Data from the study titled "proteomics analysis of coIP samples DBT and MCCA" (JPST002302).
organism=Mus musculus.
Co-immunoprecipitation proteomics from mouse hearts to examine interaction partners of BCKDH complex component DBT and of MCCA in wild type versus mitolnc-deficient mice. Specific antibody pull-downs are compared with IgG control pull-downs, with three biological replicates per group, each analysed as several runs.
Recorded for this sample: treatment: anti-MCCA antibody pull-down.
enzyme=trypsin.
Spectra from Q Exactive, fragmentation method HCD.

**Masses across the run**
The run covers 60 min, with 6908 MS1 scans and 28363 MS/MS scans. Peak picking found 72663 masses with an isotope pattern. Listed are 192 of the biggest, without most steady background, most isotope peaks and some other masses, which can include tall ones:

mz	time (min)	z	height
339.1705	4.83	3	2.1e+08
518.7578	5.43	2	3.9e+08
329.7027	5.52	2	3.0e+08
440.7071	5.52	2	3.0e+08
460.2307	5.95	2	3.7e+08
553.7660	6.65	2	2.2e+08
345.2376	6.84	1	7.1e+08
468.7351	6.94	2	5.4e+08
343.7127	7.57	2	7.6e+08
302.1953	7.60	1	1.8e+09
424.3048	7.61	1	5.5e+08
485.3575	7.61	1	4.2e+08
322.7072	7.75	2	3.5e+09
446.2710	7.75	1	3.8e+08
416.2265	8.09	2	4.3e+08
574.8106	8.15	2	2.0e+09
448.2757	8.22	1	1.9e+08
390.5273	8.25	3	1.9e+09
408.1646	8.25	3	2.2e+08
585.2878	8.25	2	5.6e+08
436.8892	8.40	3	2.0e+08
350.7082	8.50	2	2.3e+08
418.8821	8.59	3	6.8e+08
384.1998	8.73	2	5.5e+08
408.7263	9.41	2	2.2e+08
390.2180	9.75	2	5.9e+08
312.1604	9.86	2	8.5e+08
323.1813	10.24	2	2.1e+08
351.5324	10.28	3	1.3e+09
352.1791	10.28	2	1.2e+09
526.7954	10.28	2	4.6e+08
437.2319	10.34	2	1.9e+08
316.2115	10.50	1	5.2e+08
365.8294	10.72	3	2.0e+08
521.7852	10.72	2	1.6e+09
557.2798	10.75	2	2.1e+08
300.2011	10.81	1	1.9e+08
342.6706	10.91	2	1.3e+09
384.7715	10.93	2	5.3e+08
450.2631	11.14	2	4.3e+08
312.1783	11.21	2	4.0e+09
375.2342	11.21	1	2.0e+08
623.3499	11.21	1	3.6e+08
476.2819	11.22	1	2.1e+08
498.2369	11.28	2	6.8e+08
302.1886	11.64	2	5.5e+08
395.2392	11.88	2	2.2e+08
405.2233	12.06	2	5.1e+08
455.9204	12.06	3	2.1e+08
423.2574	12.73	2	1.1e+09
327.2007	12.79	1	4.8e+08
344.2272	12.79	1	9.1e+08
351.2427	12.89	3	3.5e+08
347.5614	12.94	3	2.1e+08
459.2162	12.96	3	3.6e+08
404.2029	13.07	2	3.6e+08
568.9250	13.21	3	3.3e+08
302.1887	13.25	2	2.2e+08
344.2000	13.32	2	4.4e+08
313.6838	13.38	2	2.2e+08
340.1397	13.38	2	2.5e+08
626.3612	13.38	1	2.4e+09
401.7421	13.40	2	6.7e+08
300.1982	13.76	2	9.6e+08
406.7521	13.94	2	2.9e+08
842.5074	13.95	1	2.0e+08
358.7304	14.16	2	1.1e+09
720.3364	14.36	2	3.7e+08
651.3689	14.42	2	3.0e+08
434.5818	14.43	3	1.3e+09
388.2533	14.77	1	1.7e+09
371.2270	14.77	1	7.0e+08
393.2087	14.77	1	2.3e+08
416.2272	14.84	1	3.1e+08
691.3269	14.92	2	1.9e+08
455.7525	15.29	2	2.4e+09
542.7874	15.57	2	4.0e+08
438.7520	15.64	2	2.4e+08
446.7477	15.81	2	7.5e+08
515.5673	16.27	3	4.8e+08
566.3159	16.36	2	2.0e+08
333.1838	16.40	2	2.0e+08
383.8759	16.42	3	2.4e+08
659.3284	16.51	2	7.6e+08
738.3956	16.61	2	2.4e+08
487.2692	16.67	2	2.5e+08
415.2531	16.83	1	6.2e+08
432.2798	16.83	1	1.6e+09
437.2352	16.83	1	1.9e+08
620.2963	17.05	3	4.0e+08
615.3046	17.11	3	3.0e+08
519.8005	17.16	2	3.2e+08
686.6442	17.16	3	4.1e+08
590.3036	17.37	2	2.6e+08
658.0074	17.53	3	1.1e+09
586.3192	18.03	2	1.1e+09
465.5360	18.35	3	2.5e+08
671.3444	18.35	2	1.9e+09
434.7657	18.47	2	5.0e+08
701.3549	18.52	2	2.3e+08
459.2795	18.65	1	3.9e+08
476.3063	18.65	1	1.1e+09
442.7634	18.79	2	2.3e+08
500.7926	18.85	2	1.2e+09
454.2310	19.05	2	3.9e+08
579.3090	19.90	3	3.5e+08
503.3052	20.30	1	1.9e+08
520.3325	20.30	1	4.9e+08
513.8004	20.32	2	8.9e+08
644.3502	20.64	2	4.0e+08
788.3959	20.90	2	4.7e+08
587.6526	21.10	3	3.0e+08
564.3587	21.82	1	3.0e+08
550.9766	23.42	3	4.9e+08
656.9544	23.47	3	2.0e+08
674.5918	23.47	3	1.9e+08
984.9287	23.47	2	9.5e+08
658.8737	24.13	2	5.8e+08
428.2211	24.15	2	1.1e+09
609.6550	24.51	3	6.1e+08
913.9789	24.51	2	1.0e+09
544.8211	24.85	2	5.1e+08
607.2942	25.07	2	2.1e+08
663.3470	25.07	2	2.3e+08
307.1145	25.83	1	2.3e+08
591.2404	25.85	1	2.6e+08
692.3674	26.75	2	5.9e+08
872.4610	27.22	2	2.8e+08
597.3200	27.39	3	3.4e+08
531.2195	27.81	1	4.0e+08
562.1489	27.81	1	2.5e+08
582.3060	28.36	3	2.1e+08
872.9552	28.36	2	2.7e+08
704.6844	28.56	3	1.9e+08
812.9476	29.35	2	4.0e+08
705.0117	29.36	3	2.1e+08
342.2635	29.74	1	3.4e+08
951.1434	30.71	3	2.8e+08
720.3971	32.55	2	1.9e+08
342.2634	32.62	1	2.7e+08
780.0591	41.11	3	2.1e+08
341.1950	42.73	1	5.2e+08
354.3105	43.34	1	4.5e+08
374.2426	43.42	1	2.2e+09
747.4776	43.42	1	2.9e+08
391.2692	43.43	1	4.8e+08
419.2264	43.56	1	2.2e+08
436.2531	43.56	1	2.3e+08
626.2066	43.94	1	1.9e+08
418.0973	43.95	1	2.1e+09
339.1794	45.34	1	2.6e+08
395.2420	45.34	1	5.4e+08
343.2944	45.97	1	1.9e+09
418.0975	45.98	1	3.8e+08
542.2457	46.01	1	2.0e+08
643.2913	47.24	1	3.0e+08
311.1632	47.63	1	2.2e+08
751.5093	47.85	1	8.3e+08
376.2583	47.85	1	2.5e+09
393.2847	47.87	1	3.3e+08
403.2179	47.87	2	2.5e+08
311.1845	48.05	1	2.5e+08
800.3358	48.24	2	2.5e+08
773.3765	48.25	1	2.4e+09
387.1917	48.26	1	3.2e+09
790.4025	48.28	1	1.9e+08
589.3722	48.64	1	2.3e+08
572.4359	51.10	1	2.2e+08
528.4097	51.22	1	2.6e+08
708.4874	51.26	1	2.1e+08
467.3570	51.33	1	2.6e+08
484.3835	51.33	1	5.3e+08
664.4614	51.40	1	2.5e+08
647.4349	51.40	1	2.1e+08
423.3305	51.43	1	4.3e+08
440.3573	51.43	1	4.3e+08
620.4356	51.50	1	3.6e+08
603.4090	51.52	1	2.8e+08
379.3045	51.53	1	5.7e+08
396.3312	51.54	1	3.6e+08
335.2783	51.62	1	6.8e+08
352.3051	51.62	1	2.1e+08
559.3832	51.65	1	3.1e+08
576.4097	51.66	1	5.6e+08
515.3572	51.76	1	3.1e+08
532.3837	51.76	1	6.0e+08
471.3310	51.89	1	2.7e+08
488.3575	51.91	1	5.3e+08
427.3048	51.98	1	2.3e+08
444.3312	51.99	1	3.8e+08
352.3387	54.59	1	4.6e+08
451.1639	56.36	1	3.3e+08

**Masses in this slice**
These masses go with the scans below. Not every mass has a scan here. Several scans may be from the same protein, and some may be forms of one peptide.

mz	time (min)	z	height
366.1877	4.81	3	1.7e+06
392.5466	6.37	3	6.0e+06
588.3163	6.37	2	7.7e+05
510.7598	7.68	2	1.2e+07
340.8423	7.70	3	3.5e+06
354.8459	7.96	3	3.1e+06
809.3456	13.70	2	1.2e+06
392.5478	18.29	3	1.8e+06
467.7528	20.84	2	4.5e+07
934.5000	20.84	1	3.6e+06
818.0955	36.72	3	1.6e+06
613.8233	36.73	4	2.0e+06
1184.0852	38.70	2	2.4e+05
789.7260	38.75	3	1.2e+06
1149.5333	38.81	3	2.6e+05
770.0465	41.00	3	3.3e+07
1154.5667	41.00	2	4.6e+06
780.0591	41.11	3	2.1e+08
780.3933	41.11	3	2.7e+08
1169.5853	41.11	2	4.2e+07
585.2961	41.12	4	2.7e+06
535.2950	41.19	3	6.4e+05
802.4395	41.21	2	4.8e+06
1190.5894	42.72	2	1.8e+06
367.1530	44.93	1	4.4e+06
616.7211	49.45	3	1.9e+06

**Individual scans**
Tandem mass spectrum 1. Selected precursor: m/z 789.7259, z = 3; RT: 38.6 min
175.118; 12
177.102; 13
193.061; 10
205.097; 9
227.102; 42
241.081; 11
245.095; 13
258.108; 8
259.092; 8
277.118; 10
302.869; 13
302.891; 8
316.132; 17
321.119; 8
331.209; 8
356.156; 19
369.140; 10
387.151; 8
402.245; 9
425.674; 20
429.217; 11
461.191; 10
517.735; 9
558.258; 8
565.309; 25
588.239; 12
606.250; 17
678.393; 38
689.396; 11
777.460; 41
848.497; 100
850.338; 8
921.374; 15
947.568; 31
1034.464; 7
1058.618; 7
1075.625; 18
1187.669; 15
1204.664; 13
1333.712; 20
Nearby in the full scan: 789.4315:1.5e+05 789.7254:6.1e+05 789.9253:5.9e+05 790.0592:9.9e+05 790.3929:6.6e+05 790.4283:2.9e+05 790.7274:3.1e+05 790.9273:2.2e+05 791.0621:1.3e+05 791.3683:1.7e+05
Top hit: (ac)-QGQYSPM(ox)AIEEQVAVIYAGVR
Chance of being right: 85%
Peaks accounted for: 848.50 y8; 777.46 y7; 678.39 y6; 947.57 y9; 565.31 y5; 1333.71 y12; 356.16 b3; 1075.63 y10; 316.13 int PM(ox)A; 606.25 b5; 921.37 b8; 1204.66 y11; 245.10 int PM(ox); 588.24 b5-18; 175.12 y1; 241.08 int EE-18; 429.22 int PM(ox)AI; 369.14 int EEQ-18; 402.25 y4; 258.11 int EQ; 259.09 int EE; 558.26 int PM(ox)AIE; 331.21 y3; 850.34 b7; 387.15 int EEQ; 1034.46 b9

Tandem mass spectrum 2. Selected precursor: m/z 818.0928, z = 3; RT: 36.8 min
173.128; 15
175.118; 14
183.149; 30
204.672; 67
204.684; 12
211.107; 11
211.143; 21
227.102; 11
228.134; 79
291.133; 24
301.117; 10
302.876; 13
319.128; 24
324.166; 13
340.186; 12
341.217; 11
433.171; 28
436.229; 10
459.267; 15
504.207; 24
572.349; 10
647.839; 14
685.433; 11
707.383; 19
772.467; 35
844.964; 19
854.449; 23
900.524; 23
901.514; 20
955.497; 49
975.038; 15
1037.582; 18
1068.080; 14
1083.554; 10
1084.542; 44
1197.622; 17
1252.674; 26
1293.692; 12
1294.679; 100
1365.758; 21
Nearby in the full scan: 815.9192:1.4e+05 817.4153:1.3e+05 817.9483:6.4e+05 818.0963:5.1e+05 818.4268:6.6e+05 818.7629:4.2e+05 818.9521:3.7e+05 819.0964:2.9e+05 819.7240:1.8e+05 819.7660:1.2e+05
Top hit: (ac)-FENAFLSHVISQHQSLLGNIR
Chance of being right: 85%
Peaks accounted for: 772.47 y7; 433.17 b3; 1252.67 y11; 504.21 b4; 291.13 a2; 319.13 b2; 900.52 y8; 1365.76 y12; 844.96 y15^2; 1037.58 y9; 975.04 y17^2; 459.27 y4; 175.12 y1; 324.17 int SHV; 685.43 y6; 301.12 b2-18; 572.35 y5

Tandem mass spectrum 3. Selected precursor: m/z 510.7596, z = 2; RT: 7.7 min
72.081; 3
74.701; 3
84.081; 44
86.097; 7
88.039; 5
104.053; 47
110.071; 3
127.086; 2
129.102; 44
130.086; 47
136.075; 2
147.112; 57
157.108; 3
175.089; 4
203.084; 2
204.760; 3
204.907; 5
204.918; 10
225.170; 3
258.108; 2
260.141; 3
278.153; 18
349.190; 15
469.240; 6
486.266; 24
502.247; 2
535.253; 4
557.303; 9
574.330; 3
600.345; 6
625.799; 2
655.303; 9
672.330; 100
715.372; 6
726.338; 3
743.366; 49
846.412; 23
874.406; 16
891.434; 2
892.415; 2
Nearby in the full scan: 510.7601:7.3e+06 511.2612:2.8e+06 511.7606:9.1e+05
Top hit: RLTDADAMK
Chance of being right: 99%
Peaks accounted for: 672.33 b6; 147.11 y1; 743.37 b7; 130.09 y1-17; 104.05 Imm-M; 84.08 Imm-K-17; 129.10 y1-18; 486.27 b4; 846.41 a8; 278.15 y2; 874.41 b8; 349.19 y3; 655.30 b6-17; 557.30 b5; 86.10 Imm-L/I; 715.37 a7; 469.24 b4-17; 88.04 Imm-D; 175.09 int AM-28; 535.25 y5; 260.14 y2-18; 726.34 b7-17; 258.11 int ADA; 502.25 parent-17^2; 203.08 int AM

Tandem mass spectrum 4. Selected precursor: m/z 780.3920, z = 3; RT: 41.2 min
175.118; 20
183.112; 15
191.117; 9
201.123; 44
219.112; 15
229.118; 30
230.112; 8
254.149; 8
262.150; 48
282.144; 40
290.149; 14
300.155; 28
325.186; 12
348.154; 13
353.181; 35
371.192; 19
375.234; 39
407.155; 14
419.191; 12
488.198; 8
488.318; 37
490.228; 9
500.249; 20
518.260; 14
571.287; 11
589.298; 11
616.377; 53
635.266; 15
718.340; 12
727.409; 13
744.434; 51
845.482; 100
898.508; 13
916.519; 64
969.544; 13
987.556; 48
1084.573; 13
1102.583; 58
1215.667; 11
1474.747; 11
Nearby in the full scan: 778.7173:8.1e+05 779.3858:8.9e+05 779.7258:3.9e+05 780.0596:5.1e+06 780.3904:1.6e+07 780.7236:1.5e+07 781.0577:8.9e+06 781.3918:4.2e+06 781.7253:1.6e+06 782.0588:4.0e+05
Top hit: EVAAFAQFGSDLDAATQQLLSR selected as M+1
Chance of being right: 65%
Other possibilities: EVAAFAQ(deam)FGSDLDAATQQLLSR 20%
Deamidation and a 13C precursor both add about 1 Da.
Fragments explained for the leading candidate: 845.48 y7; 916.52 y8; 1102.58 y10; 616.38 y5; 744.43 y6; 262.15 y2; 987.56 y9; 201.12 a2; 282.14 b3-18; 375.23 y3; 488.32 y4; 353.18 b4-18; 229.12 b2; 300.16 b3; 175.12 y1; 500.25 b5-18; 371.19 b4; 219.11 int AF; 290.15 int AAF; 407.16 int FGSD; 518.26 b5; 1084.57 y10-18; 898.51 y8-18; 969.54 y9-18; 727.41 y6-17; 589.30 b6; 571.29 b6-18; 1474.75 y14; 1215.67 y11; 191.12 int AF-28; 230.11 int TQ

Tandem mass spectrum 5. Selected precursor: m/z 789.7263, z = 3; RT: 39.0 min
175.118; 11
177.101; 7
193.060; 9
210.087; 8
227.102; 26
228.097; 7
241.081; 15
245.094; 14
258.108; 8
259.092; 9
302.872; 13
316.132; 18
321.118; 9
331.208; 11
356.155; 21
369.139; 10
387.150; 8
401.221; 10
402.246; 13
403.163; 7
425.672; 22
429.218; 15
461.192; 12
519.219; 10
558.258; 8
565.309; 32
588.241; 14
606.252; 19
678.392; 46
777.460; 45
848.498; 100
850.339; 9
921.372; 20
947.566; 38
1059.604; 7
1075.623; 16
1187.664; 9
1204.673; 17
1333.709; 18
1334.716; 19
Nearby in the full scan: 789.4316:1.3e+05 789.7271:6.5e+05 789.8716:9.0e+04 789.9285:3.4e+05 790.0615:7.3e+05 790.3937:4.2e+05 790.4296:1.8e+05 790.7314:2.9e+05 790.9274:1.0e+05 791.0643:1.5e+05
The same precursor as scan 1 and at about the same time. Recurring here: that scan's y5, y6, y7, y8, y9, y10, y11 and y12.
Top hit: (ac)-QGQYSPM(ox)AIEEQVAVIYAGVR
Chance of being right: 90%
Peaks accounted for: 848.50 y8; 678.39 y6; 777.46 y7; 947.57 y9; 565.31 y5; 356.16 b3; 921.37 b8; 606.25 b5; 1334.72 y12 iso1; 1333.71 y12; 316.13 int PM(ox)A; 1204.67 y11; 1075.62 y10; 241.08 int EE-18; 429.22 int PM(ox)AI; 245.09 int PM(ox); 588.24 b5-18; 402.25 y4; 331.21 y3; 175.12 y1; 519.22 b4; 369.14 int EEQ-18; 259.09 int EE; 850.34 b7; 387.15 int EEQ; 210.09 b2-18; 558.26 int PM(ox)AIE; 258.11 int EQ; 228.10 b2; 403.16 int SPM(ox)A

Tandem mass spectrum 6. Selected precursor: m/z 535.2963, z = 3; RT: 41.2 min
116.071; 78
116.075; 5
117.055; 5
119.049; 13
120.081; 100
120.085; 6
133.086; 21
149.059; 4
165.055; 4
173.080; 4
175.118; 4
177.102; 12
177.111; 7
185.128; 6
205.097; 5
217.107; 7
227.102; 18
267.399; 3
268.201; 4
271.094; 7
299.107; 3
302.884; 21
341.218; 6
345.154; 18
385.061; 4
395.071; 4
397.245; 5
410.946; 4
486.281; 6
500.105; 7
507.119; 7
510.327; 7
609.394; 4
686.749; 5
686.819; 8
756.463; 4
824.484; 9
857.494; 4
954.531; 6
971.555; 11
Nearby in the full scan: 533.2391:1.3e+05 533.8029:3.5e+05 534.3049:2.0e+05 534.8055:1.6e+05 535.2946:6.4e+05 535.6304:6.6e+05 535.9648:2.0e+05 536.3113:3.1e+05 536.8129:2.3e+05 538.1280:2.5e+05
Top hit: (+26)-LKEIVTNFLAGFEP
Chance of being right: 85%
Peaks accounted for: 120.08 Imm-F; 116.07 y1; 227.10 y2-18; 177.10 int GF-28; 971.56 b8; 824.48 b7; 510.33 b4; 486.28 b8^2; 185.13 int LA; 954.53 b8-17; 397.25 b3; 205.10 int GF; 268.20 b2; 609.39 b5

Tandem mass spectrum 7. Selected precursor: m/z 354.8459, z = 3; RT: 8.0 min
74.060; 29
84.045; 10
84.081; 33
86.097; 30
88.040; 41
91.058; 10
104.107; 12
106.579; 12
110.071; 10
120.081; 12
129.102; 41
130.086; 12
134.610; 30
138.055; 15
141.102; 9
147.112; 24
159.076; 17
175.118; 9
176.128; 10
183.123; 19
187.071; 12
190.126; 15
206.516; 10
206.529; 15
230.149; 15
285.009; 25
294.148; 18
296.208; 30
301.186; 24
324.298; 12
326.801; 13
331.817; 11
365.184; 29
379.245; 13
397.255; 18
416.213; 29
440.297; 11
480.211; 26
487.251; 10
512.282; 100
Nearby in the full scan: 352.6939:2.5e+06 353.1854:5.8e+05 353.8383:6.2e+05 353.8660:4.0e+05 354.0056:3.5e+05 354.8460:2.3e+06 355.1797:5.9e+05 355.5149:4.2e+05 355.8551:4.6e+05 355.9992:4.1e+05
Top hit: (+26)-RLTDADAM(ox)K
Chance of being right: 85%
Peaks accounted for: 512.28 b4; 129.10 y1-18; 88.04 Imm-D; 84.08 Imm-K-17; 86.10 Imm-L/I; 296.21 b2; 365.18 y3; 416.21 y4-64; 74.06 y1^2; 480.21 y4; 147.11 y1; 301.19 y3-64; 183.12 b1; 397.26 b3; 294.15 y2; 159.08 int DA-28; 230.15 y2-64; 190.13 b3-18^2; 379.25 b3-18; 187.07 int DA; 130.09 y1-17; 487.25 y5-64

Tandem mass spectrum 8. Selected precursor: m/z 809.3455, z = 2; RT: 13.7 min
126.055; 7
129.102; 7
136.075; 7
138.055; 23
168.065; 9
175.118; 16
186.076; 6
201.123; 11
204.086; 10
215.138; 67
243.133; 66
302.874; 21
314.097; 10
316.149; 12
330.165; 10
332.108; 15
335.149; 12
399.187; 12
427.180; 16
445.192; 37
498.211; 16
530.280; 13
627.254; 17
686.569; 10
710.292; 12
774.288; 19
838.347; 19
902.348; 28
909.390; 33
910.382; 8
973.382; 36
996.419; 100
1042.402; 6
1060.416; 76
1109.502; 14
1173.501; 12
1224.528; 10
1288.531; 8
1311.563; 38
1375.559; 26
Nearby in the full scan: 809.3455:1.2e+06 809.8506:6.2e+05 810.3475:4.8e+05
Top hit: LESDISAQM(ox)EYC(cam)R
Chance of being right: 99%
Peaks accounted for: 996.42 y8-64; 1060.42 y8; 215.14 a2; 243.13 b2; 1311.56 y11-64; 445.19 b4; 973.38 y7; 909.39 y7-64; 902.35 y6; 1375.56 y11; 774.29 y5; 838.35 y6-64; 627.25 y4; 427.18 b4-18; 175.12 y1; 498.21 y3; 332.11 int ESD; 1109.50 y9-64; 335.15 y2; 710.29 y5-64; 316.15 int SDI; 1173.50 y9; 201.12 int IS; 1224.53 y10-64; 314.10 int ESD-18; 330.17 b3; 1288.53 y10; 136.08 Imm-Y; 1042.40 y8-18

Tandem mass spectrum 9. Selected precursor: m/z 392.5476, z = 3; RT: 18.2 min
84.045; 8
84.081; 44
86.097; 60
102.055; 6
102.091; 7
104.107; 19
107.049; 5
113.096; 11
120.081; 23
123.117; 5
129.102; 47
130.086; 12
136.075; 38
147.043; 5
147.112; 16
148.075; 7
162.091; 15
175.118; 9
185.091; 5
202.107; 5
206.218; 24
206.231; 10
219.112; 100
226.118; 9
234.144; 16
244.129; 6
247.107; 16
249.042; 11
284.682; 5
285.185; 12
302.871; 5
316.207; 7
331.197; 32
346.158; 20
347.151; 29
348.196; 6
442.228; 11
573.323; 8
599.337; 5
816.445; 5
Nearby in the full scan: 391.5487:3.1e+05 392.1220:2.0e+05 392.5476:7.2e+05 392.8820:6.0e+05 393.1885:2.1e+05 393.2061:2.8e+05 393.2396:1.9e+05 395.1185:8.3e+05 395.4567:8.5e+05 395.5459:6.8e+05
Top hit: (+26)-GYLDKLEPSK
Chance of being right: 85%
Peaks accounted for: 219.11 a2; 86.10 Imm-L/I; 129.10 y1-18; 84.08 Imm-K-17; 136.08 Imm-Y; 331.20 y3; 234.14 y2; 247.11 b2; 147.11 y1; 130.09 y1-17; 442.23 y4-18; 573.32 y5; 84.05 b1; 244.13 int DK; 102.06 Imm-E; 816.45 y7; 185.09 int PS

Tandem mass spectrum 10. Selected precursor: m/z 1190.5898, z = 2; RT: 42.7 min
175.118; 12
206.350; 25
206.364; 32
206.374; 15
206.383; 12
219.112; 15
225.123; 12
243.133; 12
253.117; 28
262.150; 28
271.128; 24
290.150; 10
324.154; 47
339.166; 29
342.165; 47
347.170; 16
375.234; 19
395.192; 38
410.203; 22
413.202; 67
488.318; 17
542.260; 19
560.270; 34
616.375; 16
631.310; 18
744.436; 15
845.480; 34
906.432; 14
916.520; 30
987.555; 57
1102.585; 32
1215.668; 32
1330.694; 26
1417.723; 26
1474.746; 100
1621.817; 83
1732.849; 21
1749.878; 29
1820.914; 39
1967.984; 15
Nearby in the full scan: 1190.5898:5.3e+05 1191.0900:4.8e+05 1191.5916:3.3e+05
Top hit: (ac)-EVAAFAQFGSDLDAATQQLLSR
Chance of being right: 50%
Peaks accounted for: 1474.75 y14; 1621.82 y15; 413.20 b4; 987.56 y9; 342.17 b3; 324.15 b3-18; 1820.91 y17; 395.19 b4-18; 845.48 y7; 560.27 b5; 1102.59 y10; 1215.67 y11; 916.52 y8; 1749.88 y16; 262.15 y2; 253.12 b2-18; 1330.69 y12; 1417.72 y13; 271.13 b2; 1732.85 y16-17; 542.26 b5-18; 375.23 y3; 631.31 b6; 488.32 y4; 616.38 y5; 347.17 int FAQ; 219.11 int AF; 744.44 y6; 1967.98 y18; 906.43 b8; 175.12 y1; 243.13 a2; 290.15 int AAF

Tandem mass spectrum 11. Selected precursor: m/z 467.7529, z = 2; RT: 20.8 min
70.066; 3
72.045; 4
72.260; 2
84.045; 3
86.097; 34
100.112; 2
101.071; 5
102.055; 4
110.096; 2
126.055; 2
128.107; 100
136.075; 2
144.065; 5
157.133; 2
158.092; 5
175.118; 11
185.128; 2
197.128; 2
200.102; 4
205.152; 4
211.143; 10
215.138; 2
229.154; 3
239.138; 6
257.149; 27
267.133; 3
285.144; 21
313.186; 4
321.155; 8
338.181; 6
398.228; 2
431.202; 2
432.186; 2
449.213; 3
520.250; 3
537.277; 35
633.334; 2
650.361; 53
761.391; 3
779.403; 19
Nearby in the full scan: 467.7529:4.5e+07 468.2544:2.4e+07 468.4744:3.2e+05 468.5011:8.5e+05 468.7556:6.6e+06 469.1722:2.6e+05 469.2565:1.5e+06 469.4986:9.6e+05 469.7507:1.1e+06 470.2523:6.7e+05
Top hit: (ac)-LELAQYR
Chance of being right: 85%
Peaks accounted for: 128.11 a1; 650.36 y5; 537.28 y4; 86.10 Imm-L/I; 257.15 a2; 285.14 b2; 779.40 y6; 175.12 y1; 321.16 y2-17; 338.18 y2; 101.07 Imm-Q; 158.09 y1-17; 313.19 int LAQ; 102.06 Imm-E; 200.10 int AQ; 449.21 y3-17; 267.13 b2-18; 761.39 y6-18; 520.25 y4-17; 84.05 Imm-E-18; 633.33 y5-17; 136.08 Imm-Y; 185.13 int LA; 398.23 b3; 157.13 int LA-28

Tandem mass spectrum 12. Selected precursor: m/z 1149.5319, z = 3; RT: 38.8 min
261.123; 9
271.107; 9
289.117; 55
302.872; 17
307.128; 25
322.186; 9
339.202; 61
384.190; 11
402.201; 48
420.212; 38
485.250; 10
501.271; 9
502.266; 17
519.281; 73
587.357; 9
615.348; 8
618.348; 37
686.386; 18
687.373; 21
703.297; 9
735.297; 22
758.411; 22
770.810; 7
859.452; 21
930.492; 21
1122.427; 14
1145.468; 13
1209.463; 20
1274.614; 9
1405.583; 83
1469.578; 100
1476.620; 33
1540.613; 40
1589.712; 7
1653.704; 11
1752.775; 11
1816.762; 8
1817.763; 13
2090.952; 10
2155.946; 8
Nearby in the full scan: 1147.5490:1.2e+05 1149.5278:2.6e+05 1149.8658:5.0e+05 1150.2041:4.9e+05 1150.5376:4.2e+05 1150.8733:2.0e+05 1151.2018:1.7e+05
Top hit: (ac)-YTIVVSATASDAAPLQYLAPYSGC(cam)SM(ox)GEYFR
Chance of being right: 40%
Peaks accounted for: 1469.58 y12; 1405.58 y12-64; 519.28 b4; 339.20 int PLQ; 289.12 b2-18; 402.20 b3-18; 1540.61 y13; 420.21 b3; 618.35 b5; 1476.62 y13-64; 307.13 b2; 758.41 b7-18; 735.30 y12^2; 687.37 b6-18; 930.49 b9-18; 859.45 b8-18; 1209.46 y10; 686.39 int PLQYLA; 502.27 int PLQY; 1122.43 y9; 1817.76 y15 iso1; 1145.47 y10-64; 1653.70 y14; 1752.78 y15-64; 485.25 y3; 2090.95 y18-64; 322.19 y2; 703.30 y12-64^2; 1274.61 b13-18; 261.12 int PY; 501.27 b4-18; 615.35 int PLQYL; 1816.76 y15; 770.81 y13^2

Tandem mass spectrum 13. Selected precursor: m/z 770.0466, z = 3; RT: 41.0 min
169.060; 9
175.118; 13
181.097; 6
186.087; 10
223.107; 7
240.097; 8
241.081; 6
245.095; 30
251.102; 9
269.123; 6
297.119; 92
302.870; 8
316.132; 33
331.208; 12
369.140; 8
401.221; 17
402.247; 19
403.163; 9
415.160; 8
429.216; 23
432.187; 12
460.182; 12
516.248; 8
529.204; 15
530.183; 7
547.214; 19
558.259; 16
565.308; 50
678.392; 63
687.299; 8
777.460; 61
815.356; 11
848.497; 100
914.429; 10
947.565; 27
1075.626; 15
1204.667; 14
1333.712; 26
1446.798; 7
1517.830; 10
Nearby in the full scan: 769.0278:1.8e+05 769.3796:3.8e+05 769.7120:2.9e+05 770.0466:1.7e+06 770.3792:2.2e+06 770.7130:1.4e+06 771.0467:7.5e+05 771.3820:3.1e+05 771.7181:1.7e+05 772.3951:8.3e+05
Against scan 1, this peptide measures about 59.04 Da lighter. Recurring here: that scan's y5, y6, y7, y8, y9, y10, y11 and y12. Moved by the same mass: scan 1's b3 to 297.12, b5 to 547.21.
Top hit: (pyro)-QGQYSPM(ox)AIEEQVAVIYAGVR
Chance of being right: 99%
Peaks accounted for: 848.50 y8; 297.12 b3; 678.39 y6; 777.46 y7; 565.31 y5; 316.13 int PM(ox)A; 245.10 int PM(ox); 947.57 y9; 1333.71 y12; 429.22 int PM(ox)AI; 547.21 b5; 402.25 y4; 558.26 int PM(ox)AIE; 529.20 b5-18; 1075.63 y10; 1204.67 y11; 175.12 y1; 460.18 b4; 331.21 y3; 432.19 a4; 1517.83 y14; 186.09 int GQ; 251.10 int YS; 169.06 b2; 403.16 int SPM(ox)A; 687.30 int PM(ox)AIEE; 530.18 b5-17; 1446.80 y13; 223.11 int YS-28; 269.12 a3

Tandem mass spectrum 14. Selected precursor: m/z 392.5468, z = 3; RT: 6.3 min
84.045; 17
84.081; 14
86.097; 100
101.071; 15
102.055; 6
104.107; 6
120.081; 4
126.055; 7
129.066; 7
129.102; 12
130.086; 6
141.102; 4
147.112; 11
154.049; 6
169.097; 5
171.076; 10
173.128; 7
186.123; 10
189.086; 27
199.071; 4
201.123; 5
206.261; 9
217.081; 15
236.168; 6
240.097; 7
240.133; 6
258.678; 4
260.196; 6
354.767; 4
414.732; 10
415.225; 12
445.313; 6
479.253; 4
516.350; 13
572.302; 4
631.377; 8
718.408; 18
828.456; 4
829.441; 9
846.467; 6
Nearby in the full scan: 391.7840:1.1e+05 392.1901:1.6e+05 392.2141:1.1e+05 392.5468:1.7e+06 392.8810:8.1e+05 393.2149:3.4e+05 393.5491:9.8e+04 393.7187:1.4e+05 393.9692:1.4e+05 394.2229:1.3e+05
Top hit: ISEQSDAK(cam)LK
Chance of being right: 90%
Peaks accounted for: 86.10 Imm-L/I; 189.09 int SE-28; 718.41 y6; 84.05 Imm-E-18; 101.07 Imm-Q; 217.08 int SE; 84.08 Imm-K-17; 516.35 y4; 129.10 y1-18; 415.23 y7-17^2; 147.11 y1; 414.73 y7-18^2; 829.44 y7-17; 631.38 y5; 173.13 a2; 130.09 y1-17; 102.06 Imm-E; 445.31 y3; 846.47 y7; 260.20 y2; 201.12 b2; 199.07 int SE-18; 258.68 y4^2; 479.25 y8-18^2; 828.46 y7-18

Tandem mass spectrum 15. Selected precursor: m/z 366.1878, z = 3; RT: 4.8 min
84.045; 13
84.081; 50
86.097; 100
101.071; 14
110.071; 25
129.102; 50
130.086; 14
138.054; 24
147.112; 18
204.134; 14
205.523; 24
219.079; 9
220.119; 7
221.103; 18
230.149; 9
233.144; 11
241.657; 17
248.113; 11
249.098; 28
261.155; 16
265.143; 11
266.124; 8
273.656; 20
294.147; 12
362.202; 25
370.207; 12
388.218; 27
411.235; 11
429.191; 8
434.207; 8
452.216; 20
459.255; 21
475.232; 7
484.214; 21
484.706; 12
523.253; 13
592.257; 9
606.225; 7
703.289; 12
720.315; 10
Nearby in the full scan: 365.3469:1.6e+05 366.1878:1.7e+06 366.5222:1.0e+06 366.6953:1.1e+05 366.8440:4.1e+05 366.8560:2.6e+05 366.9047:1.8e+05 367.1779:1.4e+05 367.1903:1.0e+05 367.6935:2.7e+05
Top hit: AM(ox)KQVAGTM(ox)K
Chance of being right: 90%
Peaks accounted for: 129.10 y1-18; 84.08 Imm-K-17; 388.22 y4-64; 459.26 y5-64; 452.22 y4; 147.11 y1; 101.07 Imm-Q; 130.09 y1-17; 523.25 y5; 84.05 Imm-Q-17; 294.15 y2; 411.24 b4-64; 230.15 y2-64; 219.08 b2; 434.21 y4-18; 475.23 b4

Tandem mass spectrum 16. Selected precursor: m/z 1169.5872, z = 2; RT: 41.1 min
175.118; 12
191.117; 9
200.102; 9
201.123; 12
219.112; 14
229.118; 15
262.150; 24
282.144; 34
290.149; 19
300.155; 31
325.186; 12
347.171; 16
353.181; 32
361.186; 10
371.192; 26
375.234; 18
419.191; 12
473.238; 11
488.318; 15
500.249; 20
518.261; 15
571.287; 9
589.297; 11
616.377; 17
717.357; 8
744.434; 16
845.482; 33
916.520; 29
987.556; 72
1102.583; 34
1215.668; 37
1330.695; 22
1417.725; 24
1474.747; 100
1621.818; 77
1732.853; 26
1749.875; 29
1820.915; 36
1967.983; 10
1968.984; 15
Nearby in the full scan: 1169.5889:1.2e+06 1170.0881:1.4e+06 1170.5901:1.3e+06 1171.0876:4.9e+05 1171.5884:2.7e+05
Top hit: EVAAFAQFGSDLDAATQQLLSR
Chance of being right: 99%
Peaks accounted for: 1474.75 y14; 1621.82 y15; 987.56 y9; 1215.67 y11; 1820.92 y17; 1102.58 y10; 282.14 b3-18; 845.48 y7; 353.18 b4-18; 300.16 b3; 916.52 y8; 1749.88 y16; 371.19 b4; 1732.85 y16-17; 1417.73 y13; 262.15 y2; 1330.70 y12; 500.25 b5-18; 290.15 int AAF; 375.23 y3; 616.38 y5; 347.17 int FAQ; 744.43 y6; 518.26 b5; 488.32 y4; 1968.98 y18 iso1; 229.12 b2; 219.11 int AF; 175.12 y1; 201.12 a2; 589.30 b6; 361.19 int AAFA; 1967.98 y18; 191.12 int AF-28; 571.29 b6-18; 200.10 int AQ; 717.36 b7

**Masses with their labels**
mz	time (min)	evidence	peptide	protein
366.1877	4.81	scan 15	AM(ox)KQVAGTM(ox)K	Atp5f1a
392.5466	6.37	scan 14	ISEQSDAK(cam)LK	Atp5f1a
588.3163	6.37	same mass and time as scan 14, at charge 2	ISEQSDAK(cam)LK	Atp5f1a
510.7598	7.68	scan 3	RLTDADAMK	Atp5f1a
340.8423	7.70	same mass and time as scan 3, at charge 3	RLTDADAMK	Atp5f1a
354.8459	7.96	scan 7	(+26)-RLTDADAM(ox)K	Atp5f1a
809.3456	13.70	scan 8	LESDISAQM(ox)EYC(cam)R	Fgb
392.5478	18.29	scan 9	(+26)-GYLDKLEPSK	Atp5f1a
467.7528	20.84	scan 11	(ac)-LELAQYR	Atp5f1a
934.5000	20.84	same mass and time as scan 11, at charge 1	(ac)-LELAQYR	Atp5f1a
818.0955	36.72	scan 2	(ac)-FENAFLSHVISQHQSLLGNIR	Atp5f1a
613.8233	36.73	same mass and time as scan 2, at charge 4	(ac)-FENAFLSHVISQHQSLLGNIR	Atp5f1a
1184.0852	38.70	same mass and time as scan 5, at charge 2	(ac)-QGQYSPM(ox)AIEEQVAVIYAGVR	Atp5f1a
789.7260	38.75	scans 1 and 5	(ac)-QGQYSPM(ox)AIEEQVAVIYAGVR	Atp5f1a
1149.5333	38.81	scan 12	(ac)-YTIVVSATASDAAPLQYLAPYSGC(cam)SM(ox)GEYFR (only a guess)	Atp5f1a, if the peptide is right
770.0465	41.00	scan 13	(pyro)-QGQYSPM(ox)AIEEQVAVIYAGVR	Atp5f1a
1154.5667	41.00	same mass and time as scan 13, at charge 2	(pyro)-QGQYSPM(ox)AIEEQVAVIYAGVR	Atp5f1a
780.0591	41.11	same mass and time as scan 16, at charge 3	EVAAFAQFGSDLDAATQQLLSR	Atp5f1a
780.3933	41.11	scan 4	EVAAFAQFGSDLDAATQQLLSR selected as M+1 (uncertain)	Atp5f1a
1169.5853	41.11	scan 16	EVAAFAQFGSDLDAATQQLLSR	Atp5f1a
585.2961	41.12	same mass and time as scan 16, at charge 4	EVAAFAQFGSDLDAATQQLLSR	Atp5f1a
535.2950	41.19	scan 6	(+26)-LKEIVTNFLAGFEP	Atp5f1a
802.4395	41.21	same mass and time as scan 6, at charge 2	(+26)-LKEIVTNFLAGFEP	Atp5f1a
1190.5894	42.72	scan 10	(ac)-EVAAFAQFGSDLDAATQQLLSR (uncertain)	Atp5f1a, if the peptide is right
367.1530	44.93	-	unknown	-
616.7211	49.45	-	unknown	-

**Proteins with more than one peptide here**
- Scans 1, 2, 3, 4, 5, 6, 7, 9, 11, 13, 14, 15 and 16: 9 peptides of ATP synthase F(1) complex subunit alpha, mitochondrial (Atp5f1a, Q03265). These scans cover residues 262-270, 425-463, 473-503, 507-527 and 532-553 of its 553 residues. Scans 10 and 12 may belong here too.